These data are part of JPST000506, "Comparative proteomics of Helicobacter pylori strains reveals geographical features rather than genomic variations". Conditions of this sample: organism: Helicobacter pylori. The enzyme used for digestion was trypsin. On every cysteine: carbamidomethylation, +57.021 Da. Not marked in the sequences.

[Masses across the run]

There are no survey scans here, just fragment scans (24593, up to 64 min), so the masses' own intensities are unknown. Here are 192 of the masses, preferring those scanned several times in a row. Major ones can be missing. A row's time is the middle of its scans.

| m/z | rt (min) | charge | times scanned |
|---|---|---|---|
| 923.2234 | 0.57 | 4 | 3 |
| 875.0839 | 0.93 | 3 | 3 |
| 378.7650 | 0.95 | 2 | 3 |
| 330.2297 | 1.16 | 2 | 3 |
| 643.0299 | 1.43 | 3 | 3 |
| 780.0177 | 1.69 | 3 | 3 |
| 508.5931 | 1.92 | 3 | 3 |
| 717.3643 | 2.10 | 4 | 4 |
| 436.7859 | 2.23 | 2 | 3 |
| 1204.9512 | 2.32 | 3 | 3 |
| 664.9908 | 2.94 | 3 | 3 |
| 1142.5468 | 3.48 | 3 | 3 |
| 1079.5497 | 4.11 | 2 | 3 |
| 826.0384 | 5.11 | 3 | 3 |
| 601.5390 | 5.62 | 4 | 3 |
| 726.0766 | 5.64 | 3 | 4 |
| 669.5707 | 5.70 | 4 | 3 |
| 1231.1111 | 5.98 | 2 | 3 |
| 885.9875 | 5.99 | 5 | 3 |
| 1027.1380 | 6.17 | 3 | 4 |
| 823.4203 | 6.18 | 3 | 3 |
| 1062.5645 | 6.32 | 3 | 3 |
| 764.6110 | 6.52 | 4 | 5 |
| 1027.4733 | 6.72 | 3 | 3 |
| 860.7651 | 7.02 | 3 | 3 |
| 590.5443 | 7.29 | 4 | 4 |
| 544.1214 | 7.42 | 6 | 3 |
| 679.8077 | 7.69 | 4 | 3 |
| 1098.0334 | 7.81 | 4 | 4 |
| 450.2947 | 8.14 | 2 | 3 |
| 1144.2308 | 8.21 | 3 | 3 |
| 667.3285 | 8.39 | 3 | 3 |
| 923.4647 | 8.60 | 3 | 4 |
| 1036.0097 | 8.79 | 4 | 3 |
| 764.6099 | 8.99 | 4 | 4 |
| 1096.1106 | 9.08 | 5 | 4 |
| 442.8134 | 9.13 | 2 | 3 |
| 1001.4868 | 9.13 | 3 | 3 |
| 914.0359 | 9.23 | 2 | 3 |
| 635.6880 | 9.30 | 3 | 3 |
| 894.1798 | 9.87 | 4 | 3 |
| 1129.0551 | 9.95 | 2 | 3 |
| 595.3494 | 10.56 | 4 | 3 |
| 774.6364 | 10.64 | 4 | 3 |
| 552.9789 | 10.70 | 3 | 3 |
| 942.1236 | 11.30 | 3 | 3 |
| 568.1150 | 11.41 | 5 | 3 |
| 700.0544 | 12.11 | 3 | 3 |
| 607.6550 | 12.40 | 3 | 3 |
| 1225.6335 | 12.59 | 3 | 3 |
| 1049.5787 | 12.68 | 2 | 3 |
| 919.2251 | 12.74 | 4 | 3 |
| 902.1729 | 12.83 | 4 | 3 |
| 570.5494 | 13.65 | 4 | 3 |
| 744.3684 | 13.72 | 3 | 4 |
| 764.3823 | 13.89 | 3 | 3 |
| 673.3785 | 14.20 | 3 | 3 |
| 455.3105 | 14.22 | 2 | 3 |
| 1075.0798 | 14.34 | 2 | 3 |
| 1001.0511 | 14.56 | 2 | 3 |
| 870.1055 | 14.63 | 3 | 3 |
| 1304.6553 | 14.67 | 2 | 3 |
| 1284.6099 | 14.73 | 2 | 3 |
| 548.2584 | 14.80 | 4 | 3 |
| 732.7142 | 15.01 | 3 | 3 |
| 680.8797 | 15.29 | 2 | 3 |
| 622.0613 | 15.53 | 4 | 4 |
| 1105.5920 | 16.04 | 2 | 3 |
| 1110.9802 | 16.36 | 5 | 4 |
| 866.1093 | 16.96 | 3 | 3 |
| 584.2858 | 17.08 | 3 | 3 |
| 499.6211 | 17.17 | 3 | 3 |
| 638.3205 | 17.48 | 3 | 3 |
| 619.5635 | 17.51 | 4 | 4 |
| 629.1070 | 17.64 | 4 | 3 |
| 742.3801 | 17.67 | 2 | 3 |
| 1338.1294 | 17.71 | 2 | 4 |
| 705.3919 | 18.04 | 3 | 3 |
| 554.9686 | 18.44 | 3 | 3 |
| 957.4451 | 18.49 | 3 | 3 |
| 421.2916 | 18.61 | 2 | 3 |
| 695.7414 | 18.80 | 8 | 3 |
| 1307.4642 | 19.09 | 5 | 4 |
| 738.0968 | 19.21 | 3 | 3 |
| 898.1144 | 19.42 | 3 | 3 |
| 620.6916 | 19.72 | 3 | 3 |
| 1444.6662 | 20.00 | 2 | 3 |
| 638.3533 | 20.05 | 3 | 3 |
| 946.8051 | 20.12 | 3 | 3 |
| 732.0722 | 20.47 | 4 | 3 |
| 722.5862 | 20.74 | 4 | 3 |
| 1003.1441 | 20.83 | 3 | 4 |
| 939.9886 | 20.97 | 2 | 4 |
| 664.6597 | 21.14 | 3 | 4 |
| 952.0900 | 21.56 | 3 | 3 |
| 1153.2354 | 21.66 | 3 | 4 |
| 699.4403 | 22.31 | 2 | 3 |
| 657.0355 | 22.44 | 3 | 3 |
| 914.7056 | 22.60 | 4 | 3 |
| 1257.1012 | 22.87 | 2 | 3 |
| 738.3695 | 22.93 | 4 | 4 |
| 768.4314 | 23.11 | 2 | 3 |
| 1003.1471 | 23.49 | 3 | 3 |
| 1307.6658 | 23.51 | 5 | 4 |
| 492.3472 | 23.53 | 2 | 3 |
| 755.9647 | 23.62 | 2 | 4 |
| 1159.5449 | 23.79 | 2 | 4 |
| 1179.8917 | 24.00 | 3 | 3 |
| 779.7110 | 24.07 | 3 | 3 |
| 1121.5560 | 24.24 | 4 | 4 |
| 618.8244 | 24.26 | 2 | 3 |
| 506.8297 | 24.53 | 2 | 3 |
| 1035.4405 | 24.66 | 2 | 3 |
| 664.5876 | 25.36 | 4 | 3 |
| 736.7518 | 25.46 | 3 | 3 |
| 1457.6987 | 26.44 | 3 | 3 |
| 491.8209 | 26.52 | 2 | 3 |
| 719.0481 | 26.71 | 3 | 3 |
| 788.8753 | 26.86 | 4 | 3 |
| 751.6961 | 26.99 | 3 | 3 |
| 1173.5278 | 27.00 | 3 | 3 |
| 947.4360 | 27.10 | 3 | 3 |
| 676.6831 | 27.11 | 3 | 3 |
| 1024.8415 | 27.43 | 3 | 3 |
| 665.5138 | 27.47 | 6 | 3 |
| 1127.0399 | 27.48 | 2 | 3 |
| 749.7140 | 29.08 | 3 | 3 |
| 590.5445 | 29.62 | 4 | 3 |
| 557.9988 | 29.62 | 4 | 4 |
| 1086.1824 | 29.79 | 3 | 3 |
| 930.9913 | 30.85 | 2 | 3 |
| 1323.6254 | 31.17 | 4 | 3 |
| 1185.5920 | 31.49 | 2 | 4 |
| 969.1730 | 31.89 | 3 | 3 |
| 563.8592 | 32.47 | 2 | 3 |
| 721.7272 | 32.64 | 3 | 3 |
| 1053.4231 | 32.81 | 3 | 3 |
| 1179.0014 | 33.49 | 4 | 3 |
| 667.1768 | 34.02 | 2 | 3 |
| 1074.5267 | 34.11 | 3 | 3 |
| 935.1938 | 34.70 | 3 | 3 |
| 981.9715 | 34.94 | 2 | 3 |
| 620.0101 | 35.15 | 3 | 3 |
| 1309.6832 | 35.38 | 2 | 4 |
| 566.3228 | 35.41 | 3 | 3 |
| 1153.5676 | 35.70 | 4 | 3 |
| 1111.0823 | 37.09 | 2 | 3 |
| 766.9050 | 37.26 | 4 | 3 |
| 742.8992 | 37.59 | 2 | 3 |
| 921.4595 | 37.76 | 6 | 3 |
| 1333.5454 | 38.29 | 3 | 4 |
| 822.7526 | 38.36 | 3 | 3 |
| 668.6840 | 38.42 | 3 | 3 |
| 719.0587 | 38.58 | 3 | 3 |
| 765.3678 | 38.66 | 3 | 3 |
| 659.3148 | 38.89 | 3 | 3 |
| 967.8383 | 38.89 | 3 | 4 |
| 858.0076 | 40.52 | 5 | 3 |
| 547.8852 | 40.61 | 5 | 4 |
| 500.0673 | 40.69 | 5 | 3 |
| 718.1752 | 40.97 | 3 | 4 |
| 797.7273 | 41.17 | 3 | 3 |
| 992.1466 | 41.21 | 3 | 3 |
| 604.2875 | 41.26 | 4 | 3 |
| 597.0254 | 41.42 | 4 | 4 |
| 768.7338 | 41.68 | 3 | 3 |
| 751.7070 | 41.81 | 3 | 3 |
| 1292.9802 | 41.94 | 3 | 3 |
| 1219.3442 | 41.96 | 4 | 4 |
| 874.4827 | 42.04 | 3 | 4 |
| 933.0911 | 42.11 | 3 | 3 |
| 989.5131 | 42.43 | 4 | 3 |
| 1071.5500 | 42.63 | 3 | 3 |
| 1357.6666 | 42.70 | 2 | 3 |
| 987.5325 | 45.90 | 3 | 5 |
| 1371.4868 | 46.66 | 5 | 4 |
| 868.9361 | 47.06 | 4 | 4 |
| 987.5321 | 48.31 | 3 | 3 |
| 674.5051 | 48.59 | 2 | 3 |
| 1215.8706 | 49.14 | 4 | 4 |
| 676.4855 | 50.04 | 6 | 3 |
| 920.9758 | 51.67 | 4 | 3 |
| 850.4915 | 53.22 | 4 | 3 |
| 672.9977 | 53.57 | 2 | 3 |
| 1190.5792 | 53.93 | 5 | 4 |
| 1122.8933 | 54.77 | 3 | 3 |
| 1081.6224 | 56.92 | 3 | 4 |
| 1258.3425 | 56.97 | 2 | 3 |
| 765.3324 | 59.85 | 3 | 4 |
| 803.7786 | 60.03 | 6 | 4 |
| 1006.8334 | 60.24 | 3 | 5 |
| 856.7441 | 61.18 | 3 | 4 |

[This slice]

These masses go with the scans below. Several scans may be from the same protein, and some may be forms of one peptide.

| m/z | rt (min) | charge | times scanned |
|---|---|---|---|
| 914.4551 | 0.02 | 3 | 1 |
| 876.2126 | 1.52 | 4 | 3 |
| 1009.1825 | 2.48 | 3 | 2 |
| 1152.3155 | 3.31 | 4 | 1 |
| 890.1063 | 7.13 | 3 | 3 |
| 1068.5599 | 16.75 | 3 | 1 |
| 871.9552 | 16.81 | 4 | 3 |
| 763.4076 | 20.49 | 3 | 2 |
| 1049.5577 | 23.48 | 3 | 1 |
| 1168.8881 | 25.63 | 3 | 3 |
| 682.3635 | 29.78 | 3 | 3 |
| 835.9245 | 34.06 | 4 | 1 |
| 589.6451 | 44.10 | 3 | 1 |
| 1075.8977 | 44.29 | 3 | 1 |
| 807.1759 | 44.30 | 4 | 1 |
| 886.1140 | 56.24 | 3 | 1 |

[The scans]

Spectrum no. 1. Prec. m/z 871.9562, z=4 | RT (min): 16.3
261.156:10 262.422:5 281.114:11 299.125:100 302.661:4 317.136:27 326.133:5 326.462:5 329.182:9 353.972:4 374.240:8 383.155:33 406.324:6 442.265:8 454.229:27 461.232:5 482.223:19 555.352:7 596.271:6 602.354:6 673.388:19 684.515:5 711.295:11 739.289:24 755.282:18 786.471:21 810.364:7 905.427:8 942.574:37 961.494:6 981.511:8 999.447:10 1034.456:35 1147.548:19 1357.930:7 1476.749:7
Potential peptides: unknown
A peptide near this m/z would explain some peaks: NTILILTSNVASGALLEENLSEADK (3+, m/z 872.46): 329.182 [b(3)], 442.265 [b(4)], 555.352 [b(5)], 905.427 [y(8)], 1147.548 [y(10)]

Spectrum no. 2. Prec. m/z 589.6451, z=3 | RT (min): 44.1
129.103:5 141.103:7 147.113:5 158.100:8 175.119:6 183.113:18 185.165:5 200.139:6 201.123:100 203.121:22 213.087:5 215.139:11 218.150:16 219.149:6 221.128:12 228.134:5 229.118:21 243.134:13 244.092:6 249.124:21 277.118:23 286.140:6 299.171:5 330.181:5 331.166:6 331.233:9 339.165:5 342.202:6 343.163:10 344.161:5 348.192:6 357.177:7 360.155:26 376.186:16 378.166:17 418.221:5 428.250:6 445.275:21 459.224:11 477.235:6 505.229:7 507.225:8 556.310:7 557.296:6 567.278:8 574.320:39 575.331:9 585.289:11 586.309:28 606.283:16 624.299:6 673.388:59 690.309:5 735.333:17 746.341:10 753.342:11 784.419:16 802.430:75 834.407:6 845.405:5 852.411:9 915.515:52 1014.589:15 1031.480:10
Potential peptides:
#1 DLFETFVIEVENLAK	almost certain, 99%
Protein: 4-hydroxy-3-methylbut-2-en-1-yl diphosphate synthase (flavodoxin) (ispG, O25342)
Explained peaks: 129.103 [y(1)-H2O], 147.113 [y(1)], 200.139 [y(2)-H2O], 201.123 [a(2)], 215.139 [internal-IE-CO], 218.150 [y(2)], 221.128 [internal-TF-CO], 228.134 [internal-NL], 229.118 [b(2)], 243.134 [internal-IE], 244.092 [internal-EN], 249.124 [internal-TF], 277.118 [internal-FE], 299.171 [internal-NLA], 331.233 [y(3)], 339.165 [internal-ENL-H2O], 342.202 [internal-VIE], 343.163 [internal-VEN], 348.192 [a(3)], 357.177 [internal-ENL], 360.155 [internal-FET-H2O], 376.186 [b(3)], 378.166 [internal-FET], 428.250 [y(4)-NH3], 445.275 [y(4)], 477.235 [a(4)], 505.229 [b(4)], 556.310 [y(5)-H2O], 557.296 [y(5)-NH3], 574.320 [y(5)], 606.283 [b(5)], 673.388 [y(6)], 735.333 [b(6)-H2O], 753.342 [b(6)], 784.419 [y(7)-H2O], 802.430 [y(7)], 834.407 [b(7)-H2O], 852.411 [b(7)], 915.515 [y(8)], 1014.589 [y(9)]

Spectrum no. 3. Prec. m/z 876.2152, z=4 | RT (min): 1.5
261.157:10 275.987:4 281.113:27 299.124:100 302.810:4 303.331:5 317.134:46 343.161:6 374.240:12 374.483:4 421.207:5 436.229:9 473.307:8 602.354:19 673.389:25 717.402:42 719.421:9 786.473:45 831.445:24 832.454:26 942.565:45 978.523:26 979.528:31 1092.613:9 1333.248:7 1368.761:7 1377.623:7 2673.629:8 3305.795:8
Potential peptides: unknown

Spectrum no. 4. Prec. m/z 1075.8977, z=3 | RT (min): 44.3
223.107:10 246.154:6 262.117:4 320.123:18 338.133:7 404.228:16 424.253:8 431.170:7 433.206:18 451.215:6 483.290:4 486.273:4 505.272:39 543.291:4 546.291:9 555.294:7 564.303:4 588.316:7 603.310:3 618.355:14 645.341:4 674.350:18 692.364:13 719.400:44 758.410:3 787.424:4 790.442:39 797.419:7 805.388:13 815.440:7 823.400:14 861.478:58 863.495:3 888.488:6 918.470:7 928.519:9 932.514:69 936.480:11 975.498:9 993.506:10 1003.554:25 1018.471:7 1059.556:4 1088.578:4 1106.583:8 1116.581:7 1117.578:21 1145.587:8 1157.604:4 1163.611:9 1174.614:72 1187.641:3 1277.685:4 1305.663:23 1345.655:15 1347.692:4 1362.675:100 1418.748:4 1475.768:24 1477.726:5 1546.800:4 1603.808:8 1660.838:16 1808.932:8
Potential peptides:
#1 SYSILGAMIGLGIAAFGGAIGMGNAAAATITGTAR	almost certain, 99%
Protein: ATP synthase subunit c (atpE, P56087)
Explained peaks: 223.107 [a(2)], 246.154 [y(2)], 262.117 [internal-FGG], 320.123 [b(3)-H2O], 338.133 [b(3)], 404.228 [y(4)], 433.206 [b(4)-H2O], 451.215 [b(4)], 505.272 [y(5)], 546.291 [b(5)-H2O], 564.303 [b(5)], 603.310 [b(6)-H2O], 618.355 [y(6)], 674.350 [b(7)-H2O], 692.364 [b(7)], 719.400 [y(7)], 790.442 [y(8)], 805.388 [b(8)-H2O], 823.400 [b(8)], 861.478 [y(9)], 918.470 [b(9)-H2O], 932.514 [y(10)], 936.480 [b(9)], 975.498 [y(22)++], 993.506 [b(10)], 1003.554 [y(11)], 1088.578 [b(11)-H2O], 1106.583 [b(11)], 1117.578 [y(12)], 1145.587 [y(26)++], 1157.604 [y(13)-NH3], 1163.611 [b(12)], 1174.614 [y(13)], 1305.663 [y(14)], 1345.655 [y(15)-NH3], 1362.675 [y(15)], 1418.748 [b(15)], 1475.768 [y(16)], 1546.800 [y(17)], 1603.808 [y(18)], 1660.838 [y(19)]

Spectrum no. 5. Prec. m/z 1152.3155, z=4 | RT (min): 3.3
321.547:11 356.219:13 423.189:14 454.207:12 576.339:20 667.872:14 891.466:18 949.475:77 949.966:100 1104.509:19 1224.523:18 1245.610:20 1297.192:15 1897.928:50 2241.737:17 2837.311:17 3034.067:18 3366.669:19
Potential peptides:
#1 IDANSLLNFYAEYINGVPSEYTFSRGRLHDGM(+15.99)INSDVHFK	less likely, 30%
#2 LDANSLLNFYAEYINGVPSEYTFSRGRLHDGM(+15.99)INSDVHFK	less likely, 30%
#3 IIEPVDMFINNPTYHDIANFTYVPCPVSLSEHSLDSTIQK picked at isotope +1	less likely, 15%
Protein: VirB4 family type IV secretion/conjugal transfer ATPase (B0X69_04115, A0A2A6XER0), if the peptide is right
Explained peaks (first sequence): 949.475 [y(16)++], 1897.928 [b(17)]

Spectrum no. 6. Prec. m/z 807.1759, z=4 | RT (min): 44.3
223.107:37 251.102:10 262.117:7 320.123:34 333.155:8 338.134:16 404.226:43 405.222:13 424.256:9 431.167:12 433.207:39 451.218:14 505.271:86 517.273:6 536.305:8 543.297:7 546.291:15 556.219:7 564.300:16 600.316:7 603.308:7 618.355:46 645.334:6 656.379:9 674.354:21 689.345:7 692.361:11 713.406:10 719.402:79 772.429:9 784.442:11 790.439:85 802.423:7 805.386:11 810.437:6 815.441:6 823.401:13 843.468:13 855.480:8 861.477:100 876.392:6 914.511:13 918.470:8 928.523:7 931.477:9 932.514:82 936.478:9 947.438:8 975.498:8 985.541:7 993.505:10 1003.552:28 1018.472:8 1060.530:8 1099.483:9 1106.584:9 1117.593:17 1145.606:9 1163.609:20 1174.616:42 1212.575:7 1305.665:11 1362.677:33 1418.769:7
Same neutral mass as scan 4, at another charge and at about the same time. Shared peaks include scan 4's y(10), y(11), y(12), y(13), y(14), y(15), y(22)++ and y(26)++.
Potential peptides:
#1 SYSILGAMIGLGIAAFGGAIGMGNAAAATITGTAR	almost certain, 99%
Protein: ATP synthase subunit c (atpE, P56087)
Explained peaks: 223.107 [a(2)], 251.102 [b(2)], 262.117 [internal-FGG], 320.123 [b(3)-H2O], 333.155 [internal-AFGG], 338.134 [b(3)], 404.226 [y(4)], 433.207 [b(4)-H2O], 451.218 [b(4)], 505.271 [y(5)], 536.305 [a(5)], 546.291 [b(5)-H2O], 564.300 [b(5)], 603.308 [b(6)-H2O], 618.355 [y(6)], 674.354 [b(7)-H2O], 692.361 [b(7)], 719.402 [y(7)], 772.429 [y(8)-H2O], 790.439 [y(8)], 805.386 [b(8)-H2O], 823.401 [b(8)], 843.468 [y(9)-H2O], 861.477 [y(9)], 914.511 [y(10)-H2O], 918.470 [b(9)-H2O], 932.514 [y(10)], 936.478 [b(9)], 975.498 [y(22)++], 985.541 [y(11)-H2O], 993.505 [b(10)], 1003.552 [y(11)], 1106.584 [b(11)], 1117.593 [y(12)], 1145.606 [y(26)++], 1163.609 [b(12)], 1174.616 [y(13)], 1305.665 [y(14)], 1362.677 [y(15)], 1418.769 [b(15)]

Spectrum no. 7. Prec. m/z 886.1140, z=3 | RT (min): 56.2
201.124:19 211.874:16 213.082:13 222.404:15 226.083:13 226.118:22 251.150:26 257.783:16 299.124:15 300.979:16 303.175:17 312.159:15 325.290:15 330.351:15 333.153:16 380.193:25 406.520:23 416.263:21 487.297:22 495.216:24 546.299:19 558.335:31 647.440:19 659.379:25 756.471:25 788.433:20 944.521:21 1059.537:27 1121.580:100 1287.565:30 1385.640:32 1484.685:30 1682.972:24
Potential peptides: no reliable match

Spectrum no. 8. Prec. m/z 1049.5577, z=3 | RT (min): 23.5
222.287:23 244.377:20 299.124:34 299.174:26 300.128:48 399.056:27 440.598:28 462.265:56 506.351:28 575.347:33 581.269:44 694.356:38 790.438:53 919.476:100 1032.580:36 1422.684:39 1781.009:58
Potential peptides:
#1 LNANNALIIDKPSVNFFDQLENTITSVR	about even, 60%
Protein: Flagellar hook-associated protein FlgL (flgL, A0A7K1NYG8), if the peptide is right
Explained peaks: 299.174 [b(3)], 300.128 [internal-NAN], 462.265 [y(4)], 575.347 [y(5)], 581.269 [b(6)-NH3], 694.356 [b(7)-NH3], 790.438 [y(7)], 919.476 [y(8)], 1032.580 [y(9)]

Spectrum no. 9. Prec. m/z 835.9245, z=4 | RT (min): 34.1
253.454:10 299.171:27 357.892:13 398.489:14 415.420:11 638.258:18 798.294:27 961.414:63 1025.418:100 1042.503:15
Potential peptides:
#1 INAIGGLNALKPDGAFYLFINIGGLCGGDSM(+15.99)R	about even, 60%
Protein: Aminotransferase (BB413_06135, A0A2A6XFW0), if the peptide is right
Explained peaks: 299.171 [b(3)], 638.258 [y(6)], 798.294 [y(7)], 961.414 [y(10)-CH4SO], 1025.418 [y(10)]

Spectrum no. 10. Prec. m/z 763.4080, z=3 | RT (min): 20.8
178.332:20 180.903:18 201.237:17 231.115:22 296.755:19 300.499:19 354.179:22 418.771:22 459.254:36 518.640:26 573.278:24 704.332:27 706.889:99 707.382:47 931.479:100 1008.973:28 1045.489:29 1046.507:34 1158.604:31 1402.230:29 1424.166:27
Potential peptides: no peptide assigned

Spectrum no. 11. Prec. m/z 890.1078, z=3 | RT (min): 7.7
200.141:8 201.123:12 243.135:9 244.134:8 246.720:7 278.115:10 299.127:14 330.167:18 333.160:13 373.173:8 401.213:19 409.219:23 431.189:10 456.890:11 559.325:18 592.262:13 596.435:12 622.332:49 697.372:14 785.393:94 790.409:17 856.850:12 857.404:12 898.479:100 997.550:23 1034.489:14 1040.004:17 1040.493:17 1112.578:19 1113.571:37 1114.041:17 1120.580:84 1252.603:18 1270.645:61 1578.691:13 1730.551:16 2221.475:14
Potential peptides:
#1 SLELFAETMGSLNLKEDEFLPER	highly likely, 90%
Protein: Insulinase family protein (HGK51_02205, A0ABD7CCF2)
Explained peaks: 201.123 [b(2)], 330.167 [b(3)], 401.213 [y(3)], 790.409 [b(7)], 1034.489 [y(8)], 1040.004 [y(18)++]

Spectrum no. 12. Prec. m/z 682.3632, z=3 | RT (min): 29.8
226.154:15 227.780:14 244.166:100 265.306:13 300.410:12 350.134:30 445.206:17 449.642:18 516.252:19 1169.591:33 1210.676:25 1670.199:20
Potential peptides:
#1 EGYLAVAMSGEIVLRPDPK	about even, 60%
Protein: a variant or close relative of Neuraminyllactose-binding hemagglutinin (hpaA, Q48264), if the peptide is right
Explained peaks: 226.154 [y(2)-H2O], 244.166 [y(2)], 350.134 [b(3)], 445.206 [b(4)-H2O], 516.252 [b(5)-H2O], 1210.676 [y(11)]

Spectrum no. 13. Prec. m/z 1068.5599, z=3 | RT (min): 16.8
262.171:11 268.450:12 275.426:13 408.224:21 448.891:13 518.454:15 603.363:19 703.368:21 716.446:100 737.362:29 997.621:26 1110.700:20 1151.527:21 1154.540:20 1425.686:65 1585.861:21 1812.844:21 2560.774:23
Potential peptides:
#1 RGYIILPIALEESEIQNLDEAVNNTNFK	highly likely, 90%
Protein: a variant or close relative of DEAD/DEAH box helicase (EC574_01380, A0A438ZMB3)
Explained peaks: 408.224 [y(3)], 603.363 [b(5)], 716.446 [b(6)], 737.362 [y(6)], 997.621 [b(9)], 1110.700 [b(10)], 1151.527 [y(10)]

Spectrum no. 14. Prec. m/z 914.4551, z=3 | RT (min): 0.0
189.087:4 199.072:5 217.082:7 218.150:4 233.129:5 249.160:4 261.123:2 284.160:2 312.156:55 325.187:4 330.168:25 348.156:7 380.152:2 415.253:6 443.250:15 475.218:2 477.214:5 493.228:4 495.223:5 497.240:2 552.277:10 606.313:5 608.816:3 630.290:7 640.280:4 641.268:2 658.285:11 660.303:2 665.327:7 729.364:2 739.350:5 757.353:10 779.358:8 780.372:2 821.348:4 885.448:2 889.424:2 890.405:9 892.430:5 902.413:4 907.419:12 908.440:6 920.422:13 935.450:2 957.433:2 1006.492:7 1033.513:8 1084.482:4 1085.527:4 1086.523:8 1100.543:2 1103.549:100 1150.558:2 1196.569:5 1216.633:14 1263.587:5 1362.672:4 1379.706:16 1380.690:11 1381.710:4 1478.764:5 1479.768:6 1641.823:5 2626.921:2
Potential peptides:
#1 DTLIYPYSFYVYLPVQNGENFAK	almost certain, 99%
Protein: Succinyldiaminopimelate transaminase (F7218_07455, A0A7K1P1V2)
Explained peaks: 189.087 [a(2)], 199.072 [b(2)-H2O], 217.082 [b(2)], 218.150 [y(2)], 233.129 [internal-YP-CO], 261.123 [internal-YP], 312.156 [b(3)-H2O], 325.187 [internal-PVQ], 330.168 [b(3)], 348.156 [internal-PYS], 415.253 [a(4)], 443.250 [b(4)], 495.223 [internal-PYSF], 497.240 [internal-SFYV], 552.277 [y(10)++], 606.313 [b(5)], 608.816 [y(11)++], 658.285 [internal-PYSFY], 665.327 [y(6)], 757.353 [internal-PYSFYV], 779.358 [y(7)], 889.424 [y(8)-H2O], 890.405 [y(8)-NH3], 907.419 [y(8)], 908.440 [prec-H2O+++], 935.450 [b(8)-H2O], 1006.492 [y(9)], 1085.527 [y(10)-H2O], 1086.523 [y(10)-NH3], 1100.543 [b(9)], 1103.549 [y(10)], 1216.633 [y(11)], 1263.587 [b(10)], 1362.672 [b(11)], 1379.706 [y(12)], 1478.764 [y(13)], 1479.768 [y(13) M+1], 1641.823 [y(14)]

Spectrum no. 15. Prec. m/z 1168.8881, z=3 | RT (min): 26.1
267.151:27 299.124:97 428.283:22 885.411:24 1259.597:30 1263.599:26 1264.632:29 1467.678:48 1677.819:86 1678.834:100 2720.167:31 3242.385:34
Potential peptides:
#1 FFNTAYVYHPYHWTPIGFMDDIQNWTLK	about even, 60%
Protein: Insulinase family protein (HGK51_02205, A0ABD7CCF2), if the peptide is right
Explained peaks: 267.151 [a(2)], 1263.599 [y(10)], 1467.678 [y(12)], 1677.819 [y(14)], 1678.834 [y(14) M+1]

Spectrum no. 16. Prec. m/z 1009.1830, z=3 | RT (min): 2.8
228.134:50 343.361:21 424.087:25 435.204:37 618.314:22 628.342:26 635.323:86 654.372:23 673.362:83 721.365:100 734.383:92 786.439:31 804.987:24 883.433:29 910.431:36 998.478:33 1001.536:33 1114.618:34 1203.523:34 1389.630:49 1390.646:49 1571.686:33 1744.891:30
Potential peptides:
#1 KMTGLEEVLLLSSSGTGAMEASVVSLCQK	about even, 60%
Protein: Aminotransferase (B0X56_01180, A0ABD6QYL8), if the peptide is right
Explained peaks: 435.204 [y(3)], 635.323 [y(5)], 734.383 [y(6)], 1001.536 [b(9)], 1114.618 [b(10)]

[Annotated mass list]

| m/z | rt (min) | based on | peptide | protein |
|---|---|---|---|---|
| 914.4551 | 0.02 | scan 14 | DTLIYPYSFYVYLPVQNGENFAK | Succinyldiaminopimelate transaminase (A0A7K1P1V2) |
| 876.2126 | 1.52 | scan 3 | unassigned | - |
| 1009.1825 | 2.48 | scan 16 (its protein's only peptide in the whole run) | KMTGLEEVLLLSSSGTGAMEASVVSLCQK (uncertain) | Aminotransferase (A0ABD6QYL8), if the peptide is right (rests on one peptide) |
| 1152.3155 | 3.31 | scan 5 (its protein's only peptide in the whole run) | IDANSLLNFYAEYINGVPSEYTFSRGRLHDGM(+15.99)INSDVHFK (only a guess) | VirB4 family type IV secretion/conjugal transfer ATPase (A0A2A6XER0), if the peptide is right (rests on one peptide) |
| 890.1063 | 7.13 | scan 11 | SLELFAETMGSLNLKEDEFLPER | Insulinase family protein (A0ABD7CCF2) |
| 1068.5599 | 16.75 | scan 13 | RGYIILPIALEESEIQNLDEAVNNTNFK | a variant or close relative of DEAD/DEAH box helicase (A0A438ZMB3) |
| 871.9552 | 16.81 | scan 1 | unassigned | - |
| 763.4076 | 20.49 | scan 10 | unassigned | - |
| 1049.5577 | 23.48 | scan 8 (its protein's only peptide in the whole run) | LNANNALIIDKPSVNFFDQLENTITSVR (uncertain) | flgL, if the peptide is right (rests on one peptide) |
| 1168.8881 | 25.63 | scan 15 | FFNTAYVYHPYHWTPIGFMDDIQNWTLK (uncertain) | Insulinase family protein (A0ABD7CCF2), if the peptide is right |
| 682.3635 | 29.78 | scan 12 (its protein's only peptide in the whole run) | EGYLAVAMSGEIVLRPDPK (uncertain) | a variant or close relative of hpaA, if the peptide is right (rests on one peptide) |
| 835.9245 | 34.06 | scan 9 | INAIGGLNALKPDGAFYLFINIGGLCGGDSM(+15.99)R (uncertain) | Aminotransferase (A0A2A6XFW0), if the peptide is right |
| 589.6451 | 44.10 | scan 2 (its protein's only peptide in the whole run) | DLFETFVIEVENLAK | ispG (rests on one peptide) |
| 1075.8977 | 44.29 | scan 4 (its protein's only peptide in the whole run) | SYSILGAMIGLGIAAFGGAIGMGNAAAATITGTAR | atpE (rests on one peptide) |
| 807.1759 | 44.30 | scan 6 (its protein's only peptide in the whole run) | SYSILGAMIGLGIAAFGGAIGMGNAAAATITGTAR | atpE (rests on one peptide) |
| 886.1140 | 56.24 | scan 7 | unassigned | - |